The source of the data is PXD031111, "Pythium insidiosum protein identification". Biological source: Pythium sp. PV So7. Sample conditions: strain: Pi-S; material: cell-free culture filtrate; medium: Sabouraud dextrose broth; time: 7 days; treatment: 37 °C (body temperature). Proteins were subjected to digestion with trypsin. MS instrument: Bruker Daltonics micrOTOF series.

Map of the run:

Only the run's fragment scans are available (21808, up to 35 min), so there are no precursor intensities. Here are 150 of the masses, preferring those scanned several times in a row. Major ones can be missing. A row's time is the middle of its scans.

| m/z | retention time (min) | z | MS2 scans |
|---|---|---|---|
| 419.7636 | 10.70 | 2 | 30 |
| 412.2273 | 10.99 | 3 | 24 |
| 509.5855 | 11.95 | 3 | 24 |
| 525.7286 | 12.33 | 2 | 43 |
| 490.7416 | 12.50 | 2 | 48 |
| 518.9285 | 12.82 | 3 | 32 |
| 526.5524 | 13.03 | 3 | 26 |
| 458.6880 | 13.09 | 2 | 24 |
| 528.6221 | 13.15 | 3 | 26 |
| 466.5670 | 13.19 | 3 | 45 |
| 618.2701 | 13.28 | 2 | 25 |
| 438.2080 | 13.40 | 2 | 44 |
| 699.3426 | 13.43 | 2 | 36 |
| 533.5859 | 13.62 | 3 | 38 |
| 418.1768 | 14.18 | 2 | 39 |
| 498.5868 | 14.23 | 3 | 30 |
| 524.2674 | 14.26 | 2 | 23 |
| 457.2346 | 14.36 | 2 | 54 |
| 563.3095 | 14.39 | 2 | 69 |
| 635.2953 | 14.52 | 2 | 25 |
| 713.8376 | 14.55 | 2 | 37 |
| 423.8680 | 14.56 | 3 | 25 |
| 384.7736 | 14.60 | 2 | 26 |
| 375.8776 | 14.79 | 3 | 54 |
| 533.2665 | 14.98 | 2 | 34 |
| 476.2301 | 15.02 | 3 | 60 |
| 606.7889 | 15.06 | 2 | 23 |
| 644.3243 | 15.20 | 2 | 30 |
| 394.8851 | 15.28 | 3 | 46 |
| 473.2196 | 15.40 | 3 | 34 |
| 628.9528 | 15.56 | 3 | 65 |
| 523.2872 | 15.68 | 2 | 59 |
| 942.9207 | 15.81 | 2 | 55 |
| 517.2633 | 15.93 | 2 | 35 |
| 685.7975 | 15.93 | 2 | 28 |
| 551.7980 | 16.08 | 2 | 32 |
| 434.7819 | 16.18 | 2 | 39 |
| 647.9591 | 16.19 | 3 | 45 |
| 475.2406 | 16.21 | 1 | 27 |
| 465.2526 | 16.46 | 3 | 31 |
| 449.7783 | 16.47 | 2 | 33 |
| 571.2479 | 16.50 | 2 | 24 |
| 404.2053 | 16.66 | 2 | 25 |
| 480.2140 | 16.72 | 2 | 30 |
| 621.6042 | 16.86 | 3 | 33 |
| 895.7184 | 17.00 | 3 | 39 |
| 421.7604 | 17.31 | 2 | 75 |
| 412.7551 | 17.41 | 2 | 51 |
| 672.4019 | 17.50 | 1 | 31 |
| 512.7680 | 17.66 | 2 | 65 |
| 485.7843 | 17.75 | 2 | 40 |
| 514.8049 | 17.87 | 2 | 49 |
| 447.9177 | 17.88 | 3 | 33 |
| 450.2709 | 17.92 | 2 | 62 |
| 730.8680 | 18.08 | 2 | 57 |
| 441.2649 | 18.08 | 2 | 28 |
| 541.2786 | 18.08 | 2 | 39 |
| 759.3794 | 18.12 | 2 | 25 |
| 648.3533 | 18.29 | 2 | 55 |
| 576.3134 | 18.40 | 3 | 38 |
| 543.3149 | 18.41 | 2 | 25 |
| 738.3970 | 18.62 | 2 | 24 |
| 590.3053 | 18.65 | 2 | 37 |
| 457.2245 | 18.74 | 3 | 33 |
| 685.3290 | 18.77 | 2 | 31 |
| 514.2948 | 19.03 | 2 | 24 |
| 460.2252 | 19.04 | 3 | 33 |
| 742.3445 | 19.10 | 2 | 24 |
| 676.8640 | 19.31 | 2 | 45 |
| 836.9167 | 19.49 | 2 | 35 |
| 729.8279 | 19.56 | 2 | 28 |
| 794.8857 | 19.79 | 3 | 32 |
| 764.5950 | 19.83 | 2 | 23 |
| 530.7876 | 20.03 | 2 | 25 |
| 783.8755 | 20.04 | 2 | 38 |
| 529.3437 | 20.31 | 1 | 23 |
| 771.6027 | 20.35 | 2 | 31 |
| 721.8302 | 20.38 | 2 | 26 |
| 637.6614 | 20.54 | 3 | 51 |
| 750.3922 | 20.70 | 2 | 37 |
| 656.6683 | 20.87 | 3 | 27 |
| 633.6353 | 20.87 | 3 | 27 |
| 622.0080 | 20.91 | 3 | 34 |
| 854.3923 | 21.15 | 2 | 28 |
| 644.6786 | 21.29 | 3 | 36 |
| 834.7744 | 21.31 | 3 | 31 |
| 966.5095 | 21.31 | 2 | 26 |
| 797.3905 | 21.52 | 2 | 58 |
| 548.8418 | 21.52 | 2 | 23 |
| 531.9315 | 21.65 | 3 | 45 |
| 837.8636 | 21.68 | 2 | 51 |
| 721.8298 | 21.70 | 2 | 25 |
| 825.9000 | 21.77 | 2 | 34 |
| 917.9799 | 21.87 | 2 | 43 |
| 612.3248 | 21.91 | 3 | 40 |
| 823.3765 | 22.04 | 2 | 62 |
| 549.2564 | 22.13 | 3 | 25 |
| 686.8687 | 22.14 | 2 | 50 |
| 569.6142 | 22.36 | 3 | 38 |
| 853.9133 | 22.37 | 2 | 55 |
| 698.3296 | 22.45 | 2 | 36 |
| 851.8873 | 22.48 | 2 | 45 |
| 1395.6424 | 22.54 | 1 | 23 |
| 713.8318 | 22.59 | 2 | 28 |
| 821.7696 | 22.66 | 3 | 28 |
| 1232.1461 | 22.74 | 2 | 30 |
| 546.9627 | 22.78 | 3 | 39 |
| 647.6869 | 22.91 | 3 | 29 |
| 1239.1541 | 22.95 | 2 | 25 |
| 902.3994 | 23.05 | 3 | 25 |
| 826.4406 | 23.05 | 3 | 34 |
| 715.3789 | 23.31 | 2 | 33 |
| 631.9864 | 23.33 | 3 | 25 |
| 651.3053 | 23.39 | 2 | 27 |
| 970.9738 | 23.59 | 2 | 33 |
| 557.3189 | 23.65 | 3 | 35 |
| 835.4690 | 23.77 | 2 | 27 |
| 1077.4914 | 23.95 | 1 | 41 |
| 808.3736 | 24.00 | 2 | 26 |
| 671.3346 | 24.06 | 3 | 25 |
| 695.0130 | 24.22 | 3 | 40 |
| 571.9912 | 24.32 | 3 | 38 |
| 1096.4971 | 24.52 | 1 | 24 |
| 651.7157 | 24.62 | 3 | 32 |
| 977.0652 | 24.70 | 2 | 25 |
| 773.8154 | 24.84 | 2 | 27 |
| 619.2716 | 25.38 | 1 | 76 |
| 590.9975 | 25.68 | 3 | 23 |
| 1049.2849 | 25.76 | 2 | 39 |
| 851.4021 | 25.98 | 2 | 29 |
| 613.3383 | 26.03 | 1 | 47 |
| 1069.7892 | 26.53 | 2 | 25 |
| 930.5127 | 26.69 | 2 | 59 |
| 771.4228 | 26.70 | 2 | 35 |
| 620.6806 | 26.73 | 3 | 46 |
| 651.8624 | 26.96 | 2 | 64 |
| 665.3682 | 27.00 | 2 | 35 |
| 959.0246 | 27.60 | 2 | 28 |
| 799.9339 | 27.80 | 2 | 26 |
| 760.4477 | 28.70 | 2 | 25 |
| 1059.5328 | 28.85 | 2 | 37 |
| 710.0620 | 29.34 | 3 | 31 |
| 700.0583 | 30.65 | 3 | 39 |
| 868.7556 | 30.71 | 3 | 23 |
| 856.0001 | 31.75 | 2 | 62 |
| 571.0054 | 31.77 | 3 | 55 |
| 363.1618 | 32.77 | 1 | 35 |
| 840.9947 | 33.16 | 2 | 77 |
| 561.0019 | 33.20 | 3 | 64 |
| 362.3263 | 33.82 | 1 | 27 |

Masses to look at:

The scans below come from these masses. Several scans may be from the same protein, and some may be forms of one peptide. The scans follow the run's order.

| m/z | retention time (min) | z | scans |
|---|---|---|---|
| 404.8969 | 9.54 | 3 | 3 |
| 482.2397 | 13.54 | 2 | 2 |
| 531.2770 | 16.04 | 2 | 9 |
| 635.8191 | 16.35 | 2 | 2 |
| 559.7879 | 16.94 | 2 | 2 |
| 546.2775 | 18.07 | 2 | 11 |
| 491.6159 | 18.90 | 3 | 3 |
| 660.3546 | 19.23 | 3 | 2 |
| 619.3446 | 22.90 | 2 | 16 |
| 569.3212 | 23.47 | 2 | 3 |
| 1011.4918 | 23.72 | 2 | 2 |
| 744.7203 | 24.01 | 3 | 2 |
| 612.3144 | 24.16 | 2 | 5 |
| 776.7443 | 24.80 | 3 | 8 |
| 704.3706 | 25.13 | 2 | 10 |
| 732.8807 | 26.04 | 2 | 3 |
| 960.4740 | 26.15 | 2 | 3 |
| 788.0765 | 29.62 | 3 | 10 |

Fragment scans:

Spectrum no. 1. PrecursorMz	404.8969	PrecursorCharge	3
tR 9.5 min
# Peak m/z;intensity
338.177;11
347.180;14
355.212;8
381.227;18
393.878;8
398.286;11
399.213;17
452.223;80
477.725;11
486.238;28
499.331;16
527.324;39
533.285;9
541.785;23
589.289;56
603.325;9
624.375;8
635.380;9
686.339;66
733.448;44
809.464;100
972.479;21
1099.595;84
Likeliest peptide: LKREPHNYR
Conf.: 99%
Fragment ions: 338.177 is y2 +YR, 452.223 is y3 +N, 589.289 is y4 +H, 686.339 is y5 +P, 486.238 is y7++ +RE, 1099.595 is y8 +K, 398.286 is b3 +LKR, 527.324 is b4 +E, 624.375 is b5 +P, 381.227 is b6++ +H, 477.725 is y7-NH3++, 541.785 is y8-NH3++, 499.331 is a4, 399.213 is parent-NH3+++

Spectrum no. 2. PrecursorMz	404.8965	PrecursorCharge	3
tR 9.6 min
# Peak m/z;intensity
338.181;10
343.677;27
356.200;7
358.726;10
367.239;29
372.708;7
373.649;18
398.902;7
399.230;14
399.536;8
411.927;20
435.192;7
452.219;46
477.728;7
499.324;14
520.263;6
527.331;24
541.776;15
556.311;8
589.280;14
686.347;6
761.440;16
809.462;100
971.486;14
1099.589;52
The same precursor as scan 1 and at about the same time. Recurring here: that scan's b4, y2, y3, y4, y5 and y8.
Likeliest peptide: LKREPHNYR
Conf.: 99%
Fragment ions: 338.181 is y2 +YR, 452.219 is y3 +N, 589.280 is y4 +H, 686.347 is y5 +P, 343.677 is y5++, 971.486 is y7 +RE, 1099.589 is y8 +K, 527.331 is b4, 761.440 is b6 +PH, 435.192 is y3-NH3, 477.728 is y7-NH3++, 541.776 is y8-NH3++, 372.708 is b6-NH3++, 520.263 is internal REPH

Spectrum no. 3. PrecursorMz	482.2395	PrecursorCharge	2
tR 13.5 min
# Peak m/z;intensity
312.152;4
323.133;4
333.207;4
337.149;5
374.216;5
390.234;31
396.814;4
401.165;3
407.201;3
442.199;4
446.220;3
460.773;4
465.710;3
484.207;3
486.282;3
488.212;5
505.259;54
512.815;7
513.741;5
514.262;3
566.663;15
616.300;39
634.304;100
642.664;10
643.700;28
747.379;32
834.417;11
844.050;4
Likeliest peptide: ESIEDGVSK
Conf.: 99%
Fragment ions: 333.207 is y3 +VSK, 390.234 is y4 +G, 505.259 is y5 +D, 634.304 is y6 +E, 747.379 is y7 +I, 834.417 is y8 +S, 616.300 is y6-H2O, 312.152 is b3-H2O, 401.165 is internal EDGV

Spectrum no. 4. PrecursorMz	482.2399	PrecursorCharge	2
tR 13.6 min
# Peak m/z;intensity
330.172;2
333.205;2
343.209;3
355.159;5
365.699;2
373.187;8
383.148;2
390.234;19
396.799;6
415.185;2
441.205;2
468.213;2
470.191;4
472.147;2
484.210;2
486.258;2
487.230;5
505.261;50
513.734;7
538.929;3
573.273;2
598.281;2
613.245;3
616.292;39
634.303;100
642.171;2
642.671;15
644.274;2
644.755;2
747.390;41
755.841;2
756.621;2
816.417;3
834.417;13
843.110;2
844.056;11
The same precursor as scan 3 and at about the same time. Shared peaks include that scan's y4, y5, y6, y7 and y8.
Likeliest peptide: ESIEDGVSK
Conf.: 99%
Fragment ions: 390.234 is y4, 505.261 is y5 +D, 634.303 is y6 +E, 747.390 is y7 +I, 834.417 is y8 +S, 616.292 is y6-H2O, 816.417 is y8-H2O, 613.245 is b6-H2O, 415.185 is internal IEDG

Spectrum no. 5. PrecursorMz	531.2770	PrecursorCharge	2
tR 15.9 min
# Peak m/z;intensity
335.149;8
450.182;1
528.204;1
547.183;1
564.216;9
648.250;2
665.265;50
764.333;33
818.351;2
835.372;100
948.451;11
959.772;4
Likeliest peptide: LLAVTNDC[+57.0215]R
Conf.: 99%
Fragment ions: 335.149 is y2 +C[+57.0215]R, 564.216 is y4 +ND, 665.265 is y5 +T, 764.333 is y6 +V, 835.372 is y7 +A, 948.451 is y8 +L, 818.351 is y7-NH3

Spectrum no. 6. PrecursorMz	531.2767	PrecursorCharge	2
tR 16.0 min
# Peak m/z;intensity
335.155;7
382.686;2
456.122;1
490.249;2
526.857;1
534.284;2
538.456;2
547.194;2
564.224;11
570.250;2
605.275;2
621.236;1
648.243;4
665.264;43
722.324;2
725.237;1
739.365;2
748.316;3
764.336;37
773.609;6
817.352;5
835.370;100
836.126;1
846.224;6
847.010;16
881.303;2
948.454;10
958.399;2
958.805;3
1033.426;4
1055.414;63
Same precursor as scan 5 and at about the same time. Shared peaks include scan 5's y2, y4, y5, y6, y7 and y8.
Likeliest peptide: LLAVTNDC[+57.0215]R
Conf.: 99%
Fragment ions: 335.155 is y2 +C[+57.0215]R, 564.224 is y4 +ND, 665.264 is y5 +T, 764.336 is y6 +V, 835.370 is y7 +A, 948.454 is y8 +L, 547.194 is y4-NH3, 648.243 is y5-NH3, 817.352 is y7-H2O

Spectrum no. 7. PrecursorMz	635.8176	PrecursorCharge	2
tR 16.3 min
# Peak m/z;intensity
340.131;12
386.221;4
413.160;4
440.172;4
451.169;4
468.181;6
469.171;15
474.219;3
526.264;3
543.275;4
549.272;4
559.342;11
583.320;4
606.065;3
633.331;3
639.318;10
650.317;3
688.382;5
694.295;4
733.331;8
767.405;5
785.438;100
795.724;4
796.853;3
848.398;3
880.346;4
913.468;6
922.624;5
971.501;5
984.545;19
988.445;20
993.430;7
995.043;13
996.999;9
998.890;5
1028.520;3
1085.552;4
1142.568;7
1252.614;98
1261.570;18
Likeliest peptide: QGGGGEPEGELLK
Conf.: 99%
Fragment ions: 559.342 is y5, 688.382 is y6 +E, 785.438 is y7 +P, 971.501 is y9 +GE, 1028.520 is y10 +G, 1085.552 is y11 +G, 543.275 is y11++, 1142.568 is y12 +G, 468.181 is b6-H2O, 469.171 is b6-NH3, 880.346 is b10-H2O, 993.430 is b11-H2O

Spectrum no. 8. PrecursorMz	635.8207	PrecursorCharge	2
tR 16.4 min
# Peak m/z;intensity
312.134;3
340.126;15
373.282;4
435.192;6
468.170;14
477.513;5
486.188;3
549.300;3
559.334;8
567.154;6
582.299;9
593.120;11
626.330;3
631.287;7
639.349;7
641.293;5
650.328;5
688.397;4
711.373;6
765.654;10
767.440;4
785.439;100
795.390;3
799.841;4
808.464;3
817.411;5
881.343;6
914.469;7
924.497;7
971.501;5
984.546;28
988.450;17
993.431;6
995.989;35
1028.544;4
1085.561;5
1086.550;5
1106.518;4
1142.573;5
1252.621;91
The same precursor as scan 7 and at about the same time. Shared peaks include scan 7's y6, y7, y9, y11 and y12.
Likeliest peptide: QGGGGEPEGELLK
Conf.: 99%
Fragment ions: 373.282 is y3 +LLK, 688.397 is y6 +EGE, 785.439 is y7 +P, 914.469 is y8 +E, 971.501 is y9 +G, 1028.544 is y10 +G, 1085.561 is y11 +G, 1142.573 is y12 +G, 486.188 is b6, 767.440 is y7-H2O, 340.126 is b5-NH3, 881.343 is b10-NH3, 993.431 is b11-H2O, 1106.518 is b12-H2O

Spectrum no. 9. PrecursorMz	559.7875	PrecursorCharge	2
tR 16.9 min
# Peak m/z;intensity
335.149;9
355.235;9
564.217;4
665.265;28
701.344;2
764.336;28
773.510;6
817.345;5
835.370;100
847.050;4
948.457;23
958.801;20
Likeliest peptide: LLQVTNDC[+57.0215]R
Conf.: 99%
Fragment ions: 335.149 is y2 +C[+57.0215]R, 564.217 is y4 +ND, 665.265 is y5 +T, 764.336 is y6 +V, 355.235 is b3 +LLQ

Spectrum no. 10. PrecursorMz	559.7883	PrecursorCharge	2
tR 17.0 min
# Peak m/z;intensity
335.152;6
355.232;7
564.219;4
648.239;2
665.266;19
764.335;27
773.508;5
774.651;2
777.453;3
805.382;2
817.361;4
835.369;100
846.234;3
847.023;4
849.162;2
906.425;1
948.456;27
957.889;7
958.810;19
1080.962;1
The same precursor as scan 9 and at about the same time. The peaks in common include that scan's b3, y2, y4, y5 and y6.
Likeliest peptide: LLQVTNDC[+57.0215]R
Conf.: 99%
Fragment ions: 335.152 is y2 +C[+57.0215]R, 564.219 is y4 +ND, 665.266 is y5 +T, 764.335 is y6 +V, 355.232 is b3 +LLQ, 648.239 is y5-NH3

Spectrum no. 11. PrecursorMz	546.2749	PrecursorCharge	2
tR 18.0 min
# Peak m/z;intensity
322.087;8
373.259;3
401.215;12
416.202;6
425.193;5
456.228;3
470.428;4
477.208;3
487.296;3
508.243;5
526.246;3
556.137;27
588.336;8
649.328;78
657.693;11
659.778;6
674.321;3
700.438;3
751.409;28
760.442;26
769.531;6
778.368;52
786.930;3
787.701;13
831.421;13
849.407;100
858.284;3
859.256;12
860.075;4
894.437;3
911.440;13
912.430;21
Likeliest peptide: ELAETFEPR
Conf.: 70%
Alternative assignments: something unlisted - 30%
Fragment ions: 401.215 is y3 +EPR, 649.328 is y5 +TF, 778.368 is y6 +E, 849.407 is y7 +A, 416.202 is y7-H2O++, 526.246 is b5-H2O

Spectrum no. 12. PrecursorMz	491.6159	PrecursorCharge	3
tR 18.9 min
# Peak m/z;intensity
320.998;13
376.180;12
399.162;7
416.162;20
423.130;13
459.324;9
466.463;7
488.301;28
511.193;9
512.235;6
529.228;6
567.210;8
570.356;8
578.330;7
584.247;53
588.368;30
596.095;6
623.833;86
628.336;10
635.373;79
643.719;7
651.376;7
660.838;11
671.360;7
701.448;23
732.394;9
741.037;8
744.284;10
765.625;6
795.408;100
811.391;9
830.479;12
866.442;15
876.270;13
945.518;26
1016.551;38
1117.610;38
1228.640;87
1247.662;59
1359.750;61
Likeliest peptide: IIETADELEALKK
Conf.: 99%
Fragment ions: 459.324 is y4, 588.368 is y5 +E, 701.448 is y6 +L, 830.479 is y7 +E, 945.518 is y8 +D, 1016.551 is y9 +A, 1117.610 is y10 +T, 623.833 is y11++ +E, 1359.750 is y12 +I, 570.356 is y5-H2O, 1228.640 is y11-H2O, 671.360 is y12-H2O++

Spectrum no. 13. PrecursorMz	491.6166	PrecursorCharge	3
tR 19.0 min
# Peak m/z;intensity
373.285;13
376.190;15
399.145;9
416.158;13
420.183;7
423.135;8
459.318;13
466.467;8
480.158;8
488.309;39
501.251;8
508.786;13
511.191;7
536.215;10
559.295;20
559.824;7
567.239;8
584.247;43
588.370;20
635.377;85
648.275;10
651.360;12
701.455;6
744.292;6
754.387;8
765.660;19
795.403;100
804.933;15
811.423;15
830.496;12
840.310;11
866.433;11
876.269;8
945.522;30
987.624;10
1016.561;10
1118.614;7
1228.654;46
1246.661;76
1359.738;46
The same precursor as scan 12 and at about the same time. The peaks in common include scan 12's y5, y6, y7, y8, y9 and y12.
Likeliest peptide: IIETADELEALKK
Conf.: 99%
Fragment ions: 588.370 is y5, 701.455 is y6 +L, 830.496 is y7 +E, 945.522 is y8 +D, 1016.561 is y9 +A, 508.786 is y9++, 1246.661 is y11 +ET, 1359.738 is y12 +I, 1228.654 is y11-H2O

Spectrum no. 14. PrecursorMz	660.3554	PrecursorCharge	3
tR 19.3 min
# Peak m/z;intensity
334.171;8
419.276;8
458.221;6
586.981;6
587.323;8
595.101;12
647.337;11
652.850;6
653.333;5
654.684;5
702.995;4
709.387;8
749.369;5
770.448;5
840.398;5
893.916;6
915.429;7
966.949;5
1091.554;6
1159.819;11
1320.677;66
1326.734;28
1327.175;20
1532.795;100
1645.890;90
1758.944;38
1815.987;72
Likeliest peptide: YGLIDLDVTTKDGRPTSK
Conf.: 90%
Fragment ions: 652.850 is y12++, 709.387 is y13++ +L, 1532.795 is y14 +D, 1645.890 is y15 +I, 1758.944 is y16 +L, 1815.987 is y17 +G, 334.171 is b3 +YGL, 1091.554 is b10, 654.684 is parent-NH3+++

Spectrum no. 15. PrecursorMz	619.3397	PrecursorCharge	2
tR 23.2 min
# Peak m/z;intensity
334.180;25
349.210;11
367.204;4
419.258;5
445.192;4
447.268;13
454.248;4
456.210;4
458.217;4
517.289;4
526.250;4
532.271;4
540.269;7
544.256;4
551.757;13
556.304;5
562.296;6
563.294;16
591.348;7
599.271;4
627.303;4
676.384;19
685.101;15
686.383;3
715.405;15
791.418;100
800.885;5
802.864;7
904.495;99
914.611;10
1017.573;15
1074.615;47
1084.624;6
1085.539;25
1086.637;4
Relative to scan 14, the neutral mass is about 741.38 Da lighter. Recurring here: scan 14's b3. Shifted by that mass: scan 14's y14 to 791.418 (y7 here), y15 to 904.495 (y8 here), y16 to 1017.573 (y9 here), y17 to 1074.615 (y10 here).
Likeliest peptide: YGLIDLDVTTK
Conf.: 99%
Fragment ions: 349.210 is y3 +TTK, 563.294 is y5 +DV, 676.384 is y6 +L, 791.418 is y7 +D, 904.495 is y8 +I, 1017.573 is y9 +L, 1074.615 is y10 +G, 334.180 is b3 +YGL, 447.268 is b4 +I, 562.296 is b5 +D

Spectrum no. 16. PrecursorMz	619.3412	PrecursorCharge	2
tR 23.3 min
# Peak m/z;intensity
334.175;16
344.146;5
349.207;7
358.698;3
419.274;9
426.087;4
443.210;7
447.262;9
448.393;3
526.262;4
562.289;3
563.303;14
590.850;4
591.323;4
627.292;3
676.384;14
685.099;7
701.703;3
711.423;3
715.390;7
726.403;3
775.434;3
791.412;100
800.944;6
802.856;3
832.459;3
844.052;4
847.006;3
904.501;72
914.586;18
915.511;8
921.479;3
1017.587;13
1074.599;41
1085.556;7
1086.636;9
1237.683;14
Same precursor as scan 15 and at about the same time. Shared peaks include that scan's b5, y3, y5, y6, y7, y8, y9 and y10.
Likeliest peptide: YGLIDLDVTTK
Conf.: 99%
Fragment ions: 349.207 is y3 +TTK, 563.303 is y5 +DV, 676.384 is y6 +L, 791.412 is y7 +D, 904.501 is y8 +I, 1017.587 is y9 +L, 1074.599 is y10 +G, 334.175 is b3 +YGL, 447.262 is b4 +I, 562.289 is b5 +D, 344.146 is internal DLD, 443.210 is internal DLDV

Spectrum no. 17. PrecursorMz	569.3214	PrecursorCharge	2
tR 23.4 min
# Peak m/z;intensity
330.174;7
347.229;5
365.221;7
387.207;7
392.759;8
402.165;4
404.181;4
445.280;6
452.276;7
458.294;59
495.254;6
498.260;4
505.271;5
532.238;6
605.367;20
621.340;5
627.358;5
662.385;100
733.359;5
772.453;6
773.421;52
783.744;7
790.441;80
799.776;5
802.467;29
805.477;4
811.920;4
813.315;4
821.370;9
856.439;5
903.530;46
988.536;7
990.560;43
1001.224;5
Likeliest peptide: FSIQGFPTLK
Conf.: 99%
Fragment ions: 458.294 is y4, 605.367 is y5 +F, 662.385 is y6 +G, 790.441 is y7 +Q, 903.530 is y8 +I, 452.276 is y8++, 990.560 is y9 +S, 773.421 is y7-NH3, 387.207 is y7-NH3++

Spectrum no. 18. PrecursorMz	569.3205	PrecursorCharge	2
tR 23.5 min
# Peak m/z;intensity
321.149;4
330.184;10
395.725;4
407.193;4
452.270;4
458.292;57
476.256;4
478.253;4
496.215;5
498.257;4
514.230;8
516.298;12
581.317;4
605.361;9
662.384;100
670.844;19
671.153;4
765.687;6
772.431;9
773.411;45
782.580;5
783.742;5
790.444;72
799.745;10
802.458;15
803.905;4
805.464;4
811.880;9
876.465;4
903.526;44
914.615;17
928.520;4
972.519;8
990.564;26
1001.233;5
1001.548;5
The same precursor as scan 17 and at about the same time. Recurring here: that scan's y4, y5, y6, y7, y8, y8++ and y9.
Likeliest peptide: FSIQGFPTLK
Conf.: 99%
Fragment ions: 458.292 is y4, 605.361 is y5 +F, 662.384 is y6 +G, 790.444 is y7 +Q, 395.725 is y7++, 903.526 is y8 +I, 452.270 is y8++, 990.564 is y9 +S, 476.256 is b4, 772.431 is y7-H2O, 773.411 is y7-NH3, 330.184 is b3-H2O

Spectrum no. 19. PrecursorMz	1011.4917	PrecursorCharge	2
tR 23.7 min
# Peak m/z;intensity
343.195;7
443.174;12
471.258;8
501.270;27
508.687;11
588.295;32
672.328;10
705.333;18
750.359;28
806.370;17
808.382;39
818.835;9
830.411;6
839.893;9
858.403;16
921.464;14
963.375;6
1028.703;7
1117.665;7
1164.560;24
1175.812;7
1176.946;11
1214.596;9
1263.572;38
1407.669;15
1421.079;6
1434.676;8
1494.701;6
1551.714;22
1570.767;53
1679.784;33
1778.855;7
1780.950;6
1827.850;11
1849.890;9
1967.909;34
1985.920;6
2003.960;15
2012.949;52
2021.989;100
Likeliest peptide: TAAVQGSGWGWLGYSPEQK
Conf.: 99%
Fragment ions: 501.270 is y4, 588.295 is y5 +S, 808.382 is y7 +GY, 921.464 is y8 +L, 1164.560 is y10 +GW, 1407.669 is y12 +GW, 1494.701 is y13 +S, 1551.714 is y14 +G, 1679.784 is y15 +Q, 1778.855 is y16 +V, 1849.890 is y17 +A, 343.195 is b4, 471.258 is b5 +Q, 672.328 is b8 +GSG, 858.403 is b9 +W, 1214.596 is b12 +GWL, 1434.676 is b14 +GY, 830.411 is a9

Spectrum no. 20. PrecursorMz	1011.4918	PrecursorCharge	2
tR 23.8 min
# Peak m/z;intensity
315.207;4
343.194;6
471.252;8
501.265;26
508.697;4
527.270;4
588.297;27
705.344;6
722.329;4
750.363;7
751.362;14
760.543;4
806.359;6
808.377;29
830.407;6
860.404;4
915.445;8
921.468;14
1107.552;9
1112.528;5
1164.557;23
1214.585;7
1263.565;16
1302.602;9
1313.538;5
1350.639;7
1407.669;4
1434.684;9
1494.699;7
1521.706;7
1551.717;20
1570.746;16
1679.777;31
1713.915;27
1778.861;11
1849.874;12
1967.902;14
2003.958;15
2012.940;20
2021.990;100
The same precursor as scan 19 and at about the same time. Shared peaks include scan 19's y8, y10, y12, y13, y14, y15, y16 and y17.
Likeliest peptide: TAAVQGSGWGWLGYSPEQK
Conf.: 99%
Fragment ions: 501.265 is y4, 588.297 is y5 +S, 751.362 is y6 +Y, 808.377 is y7 +G, 921.468 is y8 +L, 1107.552 is y9 +W, 1164.557 is y10 +G, 1350.639 is y11 +W, 1407.669 is y12 +G, 1494.699 is y13 +S, 1551.717 is y14 +G, 1679.777 is y15 +Q, 1778.861 is y16 +V, 1849.874 is y17 +A, 343.194 is b4, 471.252 is b5 +Q, 915.445 is b10, 1214.585 is b12 +WL, 1434.684 is b14 +GY, 1521.706 is b15 +S

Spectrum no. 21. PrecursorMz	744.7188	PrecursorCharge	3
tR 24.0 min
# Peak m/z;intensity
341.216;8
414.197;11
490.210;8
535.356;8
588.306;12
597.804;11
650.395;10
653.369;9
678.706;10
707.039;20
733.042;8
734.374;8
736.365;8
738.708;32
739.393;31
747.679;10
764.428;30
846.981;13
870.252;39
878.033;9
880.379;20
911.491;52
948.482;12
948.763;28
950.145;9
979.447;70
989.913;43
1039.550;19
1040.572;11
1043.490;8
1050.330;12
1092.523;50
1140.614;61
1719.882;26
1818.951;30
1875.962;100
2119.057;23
Likeliest peptide: [+42.0106]-ASGVGVHDDVITQFNDFKLK
Conf.: 99%
Fragment ions: 535.356 is y4, 650.395 is y5 +D, 764.428 is y6 +N, 911.491 is y7 +F, 1039.550 is y8 +Q, 1140.614 is y9 +T, 1719.882 is y14, 1818.951 is y15 +V, 1875.962 is y16 +G, 2119.057 is y19 +SGV, 414.197 is b5, 880.379 is b9, 979.447 is b10 +V, 1092.523 is b11 +I, 738.708 is parent-H2O+++

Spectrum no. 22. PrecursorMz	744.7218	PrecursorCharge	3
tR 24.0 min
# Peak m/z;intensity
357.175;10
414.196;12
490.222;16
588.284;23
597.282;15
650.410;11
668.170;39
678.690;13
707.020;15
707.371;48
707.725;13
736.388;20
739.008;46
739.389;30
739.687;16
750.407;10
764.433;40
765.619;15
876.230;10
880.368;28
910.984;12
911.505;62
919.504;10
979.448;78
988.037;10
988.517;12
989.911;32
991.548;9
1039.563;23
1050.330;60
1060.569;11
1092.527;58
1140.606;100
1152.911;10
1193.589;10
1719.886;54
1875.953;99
Same precursor as scan 21 and at about the same time. Shared peaks include scan 21's b10, b11, y6, y7, y8, y9, y14 and y16.
Likeliest peptide: [+42.0106]-ASGVGVHDDVITQFNDFKLK
Conf.: 99%
Fragment ions: 764.433 is y6, 911.505 is y7 +F, 1039.563 is y8 +Q, 1140.606 is y9 +T, 1719.886 is y14, 1875.953 is y16 +GV, 988.037 is y17++ +V, 357.175 is b4, 414.196 is b5 +G, 880.368 is b9, 979.448 is b10 +V, 490.222 is b10++, 1092.527 is b11 +I, 1193.589 is b12 +T, 597.282 is b12++, 588.284 is b12-H2O++

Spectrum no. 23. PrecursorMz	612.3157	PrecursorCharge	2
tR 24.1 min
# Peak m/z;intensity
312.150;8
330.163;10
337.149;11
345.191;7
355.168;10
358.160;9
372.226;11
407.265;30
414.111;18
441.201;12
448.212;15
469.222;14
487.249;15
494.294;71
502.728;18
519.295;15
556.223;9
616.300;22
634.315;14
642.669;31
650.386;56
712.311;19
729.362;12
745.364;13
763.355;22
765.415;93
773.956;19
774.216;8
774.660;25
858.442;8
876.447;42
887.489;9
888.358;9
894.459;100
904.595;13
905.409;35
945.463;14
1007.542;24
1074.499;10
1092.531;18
Compared with scan 4, this peptide measures about 260.15 Da heavier. Shifted by that mass: that scan's y4 to 650.386 (y6 here), y5 to 765.415 (y7 here), y6 to 894.459 (y8 here), y7 to 1007.542 (y9 here).
Likeliest peptide: ESIEDGVSKFL
Conf.: 99%
Fragment ions: 407.265 is y3 +KFL, 494.294 is y4 +S, 650.386 is y6 +GV, 765.415 is y7 +D, 894.459 is y8 +E, 1007.542 is y9 +I, 330.163 is b3 +ESI, 945.463 is b9, 1092.531 is b10 +F, 876.447 is y8-H2O, 312.150 is b3-H2O, 441.201 is b4-H2O, 556.223 is b5-H2O, 712.311 is b7-H2O, 1074.499 is b10-H2O, 358.160 is internal IED, 372.226 is internal GVSK

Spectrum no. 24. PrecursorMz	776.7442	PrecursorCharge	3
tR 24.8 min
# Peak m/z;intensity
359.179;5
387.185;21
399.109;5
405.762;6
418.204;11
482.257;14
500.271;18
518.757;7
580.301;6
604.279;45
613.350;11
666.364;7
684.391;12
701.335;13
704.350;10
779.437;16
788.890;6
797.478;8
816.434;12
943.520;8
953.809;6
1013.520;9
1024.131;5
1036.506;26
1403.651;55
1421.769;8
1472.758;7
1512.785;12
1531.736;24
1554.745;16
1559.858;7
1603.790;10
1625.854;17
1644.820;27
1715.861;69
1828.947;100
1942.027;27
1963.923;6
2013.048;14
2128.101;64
Likeliest peptide: TVDAILALKPSDC[+57.0215]QLVWGDAR
Conf.: 99%
Fragment ions: 418.204 is y4, 604.279 is y5 +W, 816.434 is y7 +LV, 1403.651 is y12, 1531.736 is y13 +K, 1644.820 is y14 +L, 1715.861 is y15 +A, 1828.947 is y16 +L, 1942.027 is y17 +I, 2013.048 is y18 +A, 2128.101 is y19 +D, 387.185 is b4, 500.271 is b5 +I, 613.350 is b6 +L, 684.391 is b7 +A, 797.478 is b8 +L, 1512.785 is b14, 1625.854 is b15 +L, 482.257 is b5-H2O

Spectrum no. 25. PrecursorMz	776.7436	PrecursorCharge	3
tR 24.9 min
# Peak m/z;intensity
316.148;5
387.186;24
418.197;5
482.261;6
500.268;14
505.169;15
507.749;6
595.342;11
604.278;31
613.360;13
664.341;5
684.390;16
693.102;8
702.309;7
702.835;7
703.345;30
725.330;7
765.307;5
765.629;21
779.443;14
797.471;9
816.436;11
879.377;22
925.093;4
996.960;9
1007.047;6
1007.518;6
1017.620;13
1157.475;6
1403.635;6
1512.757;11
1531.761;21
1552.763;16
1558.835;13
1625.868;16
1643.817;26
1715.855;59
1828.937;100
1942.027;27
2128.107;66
Same precursor as scan 24 and at about the same time. Recurring here: that scan's y5, y7, y12, y13, y15, y16, y17 and y19.
Likeliest peptide: TVDAILALKPSDC[+57.0215]QLVWGDAR
Conf.: 99%
Fragment ions: 418.197 is y4, 604.278 is y5 +W, 703.345 is y6 +V, 816.436 is y7 +L, 1403.635 is y12, 702.309 is y12++, 1531.761 is y13 +K, 1715.855 is y15 +AL, 1828.937 is y16 +L, 1942.027 is y17 +I, 1007.047 is y18++ +A, 2128.107 is y19 +D, 316.148 is b3 +TVD, 387.186 is b4 +A, 500.268 is b5 +I, 613.360 is b6 +L, 684.390 is b7 +A, 797.471 is b8 +L, 1512.757 is b14, 1625.868 is b15 +L, 482.261 is b5-H2O, 595.342 is b6-H2O

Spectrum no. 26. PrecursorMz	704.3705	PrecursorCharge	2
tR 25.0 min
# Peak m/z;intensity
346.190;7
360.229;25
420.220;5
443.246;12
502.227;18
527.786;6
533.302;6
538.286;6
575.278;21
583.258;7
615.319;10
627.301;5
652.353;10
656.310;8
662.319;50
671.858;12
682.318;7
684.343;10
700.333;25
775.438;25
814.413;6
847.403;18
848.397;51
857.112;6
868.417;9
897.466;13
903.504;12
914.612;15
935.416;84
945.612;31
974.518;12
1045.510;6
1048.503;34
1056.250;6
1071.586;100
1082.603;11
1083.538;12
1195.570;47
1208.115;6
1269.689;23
Likeliest peptide: LVFLSWSPDTSR
Conf.: 99%
Fragment ions: 575.278 is y5, 662.319 is y6 +S, 848.397 is y7 +W, 935.416 is y8 +S, 1048.503 is y9 +L, 1195.570 is y10 +F, 360.229 is b3 +LVF

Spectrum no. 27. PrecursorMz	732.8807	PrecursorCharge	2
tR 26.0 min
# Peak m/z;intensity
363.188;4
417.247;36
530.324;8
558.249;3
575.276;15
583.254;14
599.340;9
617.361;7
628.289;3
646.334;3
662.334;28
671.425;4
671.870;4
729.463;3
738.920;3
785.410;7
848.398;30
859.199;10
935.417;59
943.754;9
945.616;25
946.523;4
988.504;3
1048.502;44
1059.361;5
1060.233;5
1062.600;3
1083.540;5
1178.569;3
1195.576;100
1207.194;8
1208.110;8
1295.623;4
Likeliest peptide: [+57.0215]-LVFLSWSPDTSR
Conf.: 40%
Alternative assignments: something unlisted - 60%
Fragment ions: 575.276 is y5, 935.417 is y8 +SWS, 1048.502 is y9 +L, 1195.576 is y10 +F, 417.247 is b3 +[+57.0215]-LVF, 530.324 is b4 +L, 617.361 is b5 +S, 558.249 is y5-NH3

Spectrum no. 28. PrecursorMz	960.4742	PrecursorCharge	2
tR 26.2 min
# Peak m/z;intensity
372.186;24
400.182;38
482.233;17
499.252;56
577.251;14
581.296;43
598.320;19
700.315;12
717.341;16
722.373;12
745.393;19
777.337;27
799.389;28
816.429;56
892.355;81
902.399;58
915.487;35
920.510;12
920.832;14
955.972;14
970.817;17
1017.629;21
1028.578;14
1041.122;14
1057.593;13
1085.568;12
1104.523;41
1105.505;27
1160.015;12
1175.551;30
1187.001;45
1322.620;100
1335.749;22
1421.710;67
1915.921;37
Likeliest peptide: ANDVVVFAVLDAEEGESR
Conf.: 99%
Fragment ions: 577.251 is y5, 777.337 is y7 +AE, 892.355 is y8 +D, 1104.523 is y10 +VL, 1175.551 is y11 +A, 1322.620 is y12 +F, 1421.710 is y13 +V, 400.182 is b4, 499.252 is b5 +V, 598.320 is b6 +V, 745.393 is b7 +F, 816.429 is b8 +A, 915.487 is b9 +V, 1028.578 is b10 +L, 482.233 is b5-NH3, 581.296 is b6-NH3, 799.389 is b8-NH3, 372.186 is a4

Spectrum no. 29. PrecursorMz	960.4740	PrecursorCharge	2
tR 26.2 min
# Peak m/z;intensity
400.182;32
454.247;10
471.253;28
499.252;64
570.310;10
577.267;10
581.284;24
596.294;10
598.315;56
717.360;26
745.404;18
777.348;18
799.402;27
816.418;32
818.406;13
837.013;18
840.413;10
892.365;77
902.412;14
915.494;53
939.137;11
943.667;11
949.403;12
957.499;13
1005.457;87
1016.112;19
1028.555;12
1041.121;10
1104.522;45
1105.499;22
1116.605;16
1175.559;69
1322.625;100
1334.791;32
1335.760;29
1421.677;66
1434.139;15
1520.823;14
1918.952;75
Same precursor as scan 28 and at about the same time. The peaks in common include scan 28's b6, b8, b9, y7, y8, y10, y11 and y12.
Likeliest peptide: ANDVVVFAVLDAEEGESR
Conf.: 99%
Fragment ions: 577.267 is y5, 777.348 is y7 +AE, 892.365 is y8 +D, 1005.457 is y9 +L, 1104.522 is y10 +V, 1175.559 is y11 +A, 1322.625 is y12 +F, 1421.677 is y13 +V, 400.182 is b4, 499.252 is b5 +V, 598.315 is b6 +V, 816.418 is b8 +FA, 915.494 is b9 +V, 581.284 is b6-NH3, 799.402 is b8-NH3

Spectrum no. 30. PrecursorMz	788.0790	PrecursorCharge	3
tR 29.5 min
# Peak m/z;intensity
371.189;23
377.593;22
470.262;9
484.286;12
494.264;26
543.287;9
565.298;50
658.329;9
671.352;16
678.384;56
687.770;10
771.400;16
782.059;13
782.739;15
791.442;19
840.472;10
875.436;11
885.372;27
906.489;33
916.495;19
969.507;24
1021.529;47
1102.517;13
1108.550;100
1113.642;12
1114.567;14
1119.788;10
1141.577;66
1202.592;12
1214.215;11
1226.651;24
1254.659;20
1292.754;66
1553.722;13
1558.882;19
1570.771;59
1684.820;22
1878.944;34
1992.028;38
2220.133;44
Likeliest peptide: AADLLEKIED[+14.0157]GLSSDLLAFEAK
Conf.: 15%
Alternative assignments: AADLLEKIE[+14.0157]DGLSSDLLAFEAK - 5%; AADLLE[+14.0157]KIEDGLSSDLLAFEAK - 5%; AADLLEK[+14.0157]IEDGLSSDLLAFEAK - 5%; something unlisted - 70%
These differ only in where the modification sits.
Fragment ions, assuming the first: 494.264 is y4, 565.298 is y5 +A, 678.384 is y6 +L, 906.489 is y8 +DL, 1878.944 is y17, 1992.028 is y18 +L, 2220.133 is y20 +DL, 371.189 is b4, 484.286 is b5 +L, 1684.820 is b16, 1108.550 is b21++

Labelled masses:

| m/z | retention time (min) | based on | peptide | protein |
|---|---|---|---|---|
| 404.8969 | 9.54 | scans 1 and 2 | LKREPHNYR | a variant or close relative of ADF-H domain-containing protein (A0AAD5M5V9) |
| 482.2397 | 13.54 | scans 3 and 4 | ESIEDGVSK | ADF-H domain-containing protein (A0AAD5M5V9) |
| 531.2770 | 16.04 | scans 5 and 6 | LLAVTNDC[+57.0215]R | ADF-H domain-containing protein (A0AAD5M5V9) |
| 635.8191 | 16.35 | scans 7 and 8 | QGGGGEPEGELLK | Superoxide dismutase (A0AAD5M0Y3) |
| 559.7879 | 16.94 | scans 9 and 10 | LLQVTNDC[+57.0215]R | a variant or close relative of ADF-H domain-containing protein (A0AAD5M5V9) |
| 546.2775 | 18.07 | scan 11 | ELAETFEPR (uncertain) | Elicitin (A0AAD5LJG3), if the peptide is right |
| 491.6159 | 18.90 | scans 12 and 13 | IIETADELEALKK | Protein disulfide-isomerase (A0AAD5QAS2) |
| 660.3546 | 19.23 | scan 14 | YGLIDLDVTTKDGRPTSK | ADF-H domain-containing protein (A0AAD5M5V9) |
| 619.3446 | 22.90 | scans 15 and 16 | YGLIDLDVTTK | ADF-H domain-containing protein (A0AAD5M5V9) |
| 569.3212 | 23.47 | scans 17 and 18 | FSIQGFPTLK | Protein disulfide-isomerase (A0AAD5QAS2) |
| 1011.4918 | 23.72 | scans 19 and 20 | TAAVQGSGWGWLGYSPEQK | Superoxide dismutase (A0AAD5M0Y3) |
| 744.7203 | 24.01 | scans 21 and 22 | [+42.0106]-ASGVGVHDDVITQFNDFKLK | ADF-H domain-containing protein (A0AAD5M5V9) |
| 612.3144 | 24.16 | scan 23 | ESIEDGVSKFL | ADF-H domain-containing protein (A0AAD5M5V9) |
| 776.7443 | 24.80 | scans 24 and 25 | TVDAILALKPSDC[+57.0215]QLVWGDAR | Elicitin (A0AAD5LJG3) |
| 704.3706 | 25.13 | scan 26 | LVFLSWSPDTSR | ADF-H domain-containing protein (A0AAD5M5V9) |
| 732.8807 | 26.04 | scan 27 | [+57.0215]-LVFLSWSPDTSR (only a guess) | ADF-H domain-containing protein (A0AAD5M5V9), if the peptide is right |
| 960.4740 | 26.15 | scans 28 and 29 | ANDVVVFAVLDAEEGESR | Protein disulfide-isomerase (A0AAD5QAS2) |
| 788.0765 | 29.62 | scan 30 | AADLLEKIED[+14.0157]GLSSDLLAFEAK (only a guess) | Protein disulfide-isomerase (A0AAD5QAS2), if the peptide is right |

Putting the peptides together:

- Scans 1, 2, 3, 4, 5, 6, 9, 10, 14, 15, 16, 21, 22, 23 and 26: 9 peptides of ADF-H domain-containing protein (P43SY_007558, A0AAD5M5V9, Pythium insidiosum) or of its close relatives. Scan 27 may belong here too.
- Scans 7, 8, 19 and 20: 2 peptides of Superoxide dismutase (P43SY_008693, A0AAD5M0Y3, Pythium insidiosum). These scans cover residues 112-124 and 144-162 of its 226 residues.
- Scans 12, 13, 17, 18, 28 and 29: 3 peptides of Protein disulfide-isomerase (P43SY_001307, A0AAD5QAS2, Pythium insidiosum). These scans cover residues 99-108 and 143-173 of its 501 residues. Scan 30 may belong here too.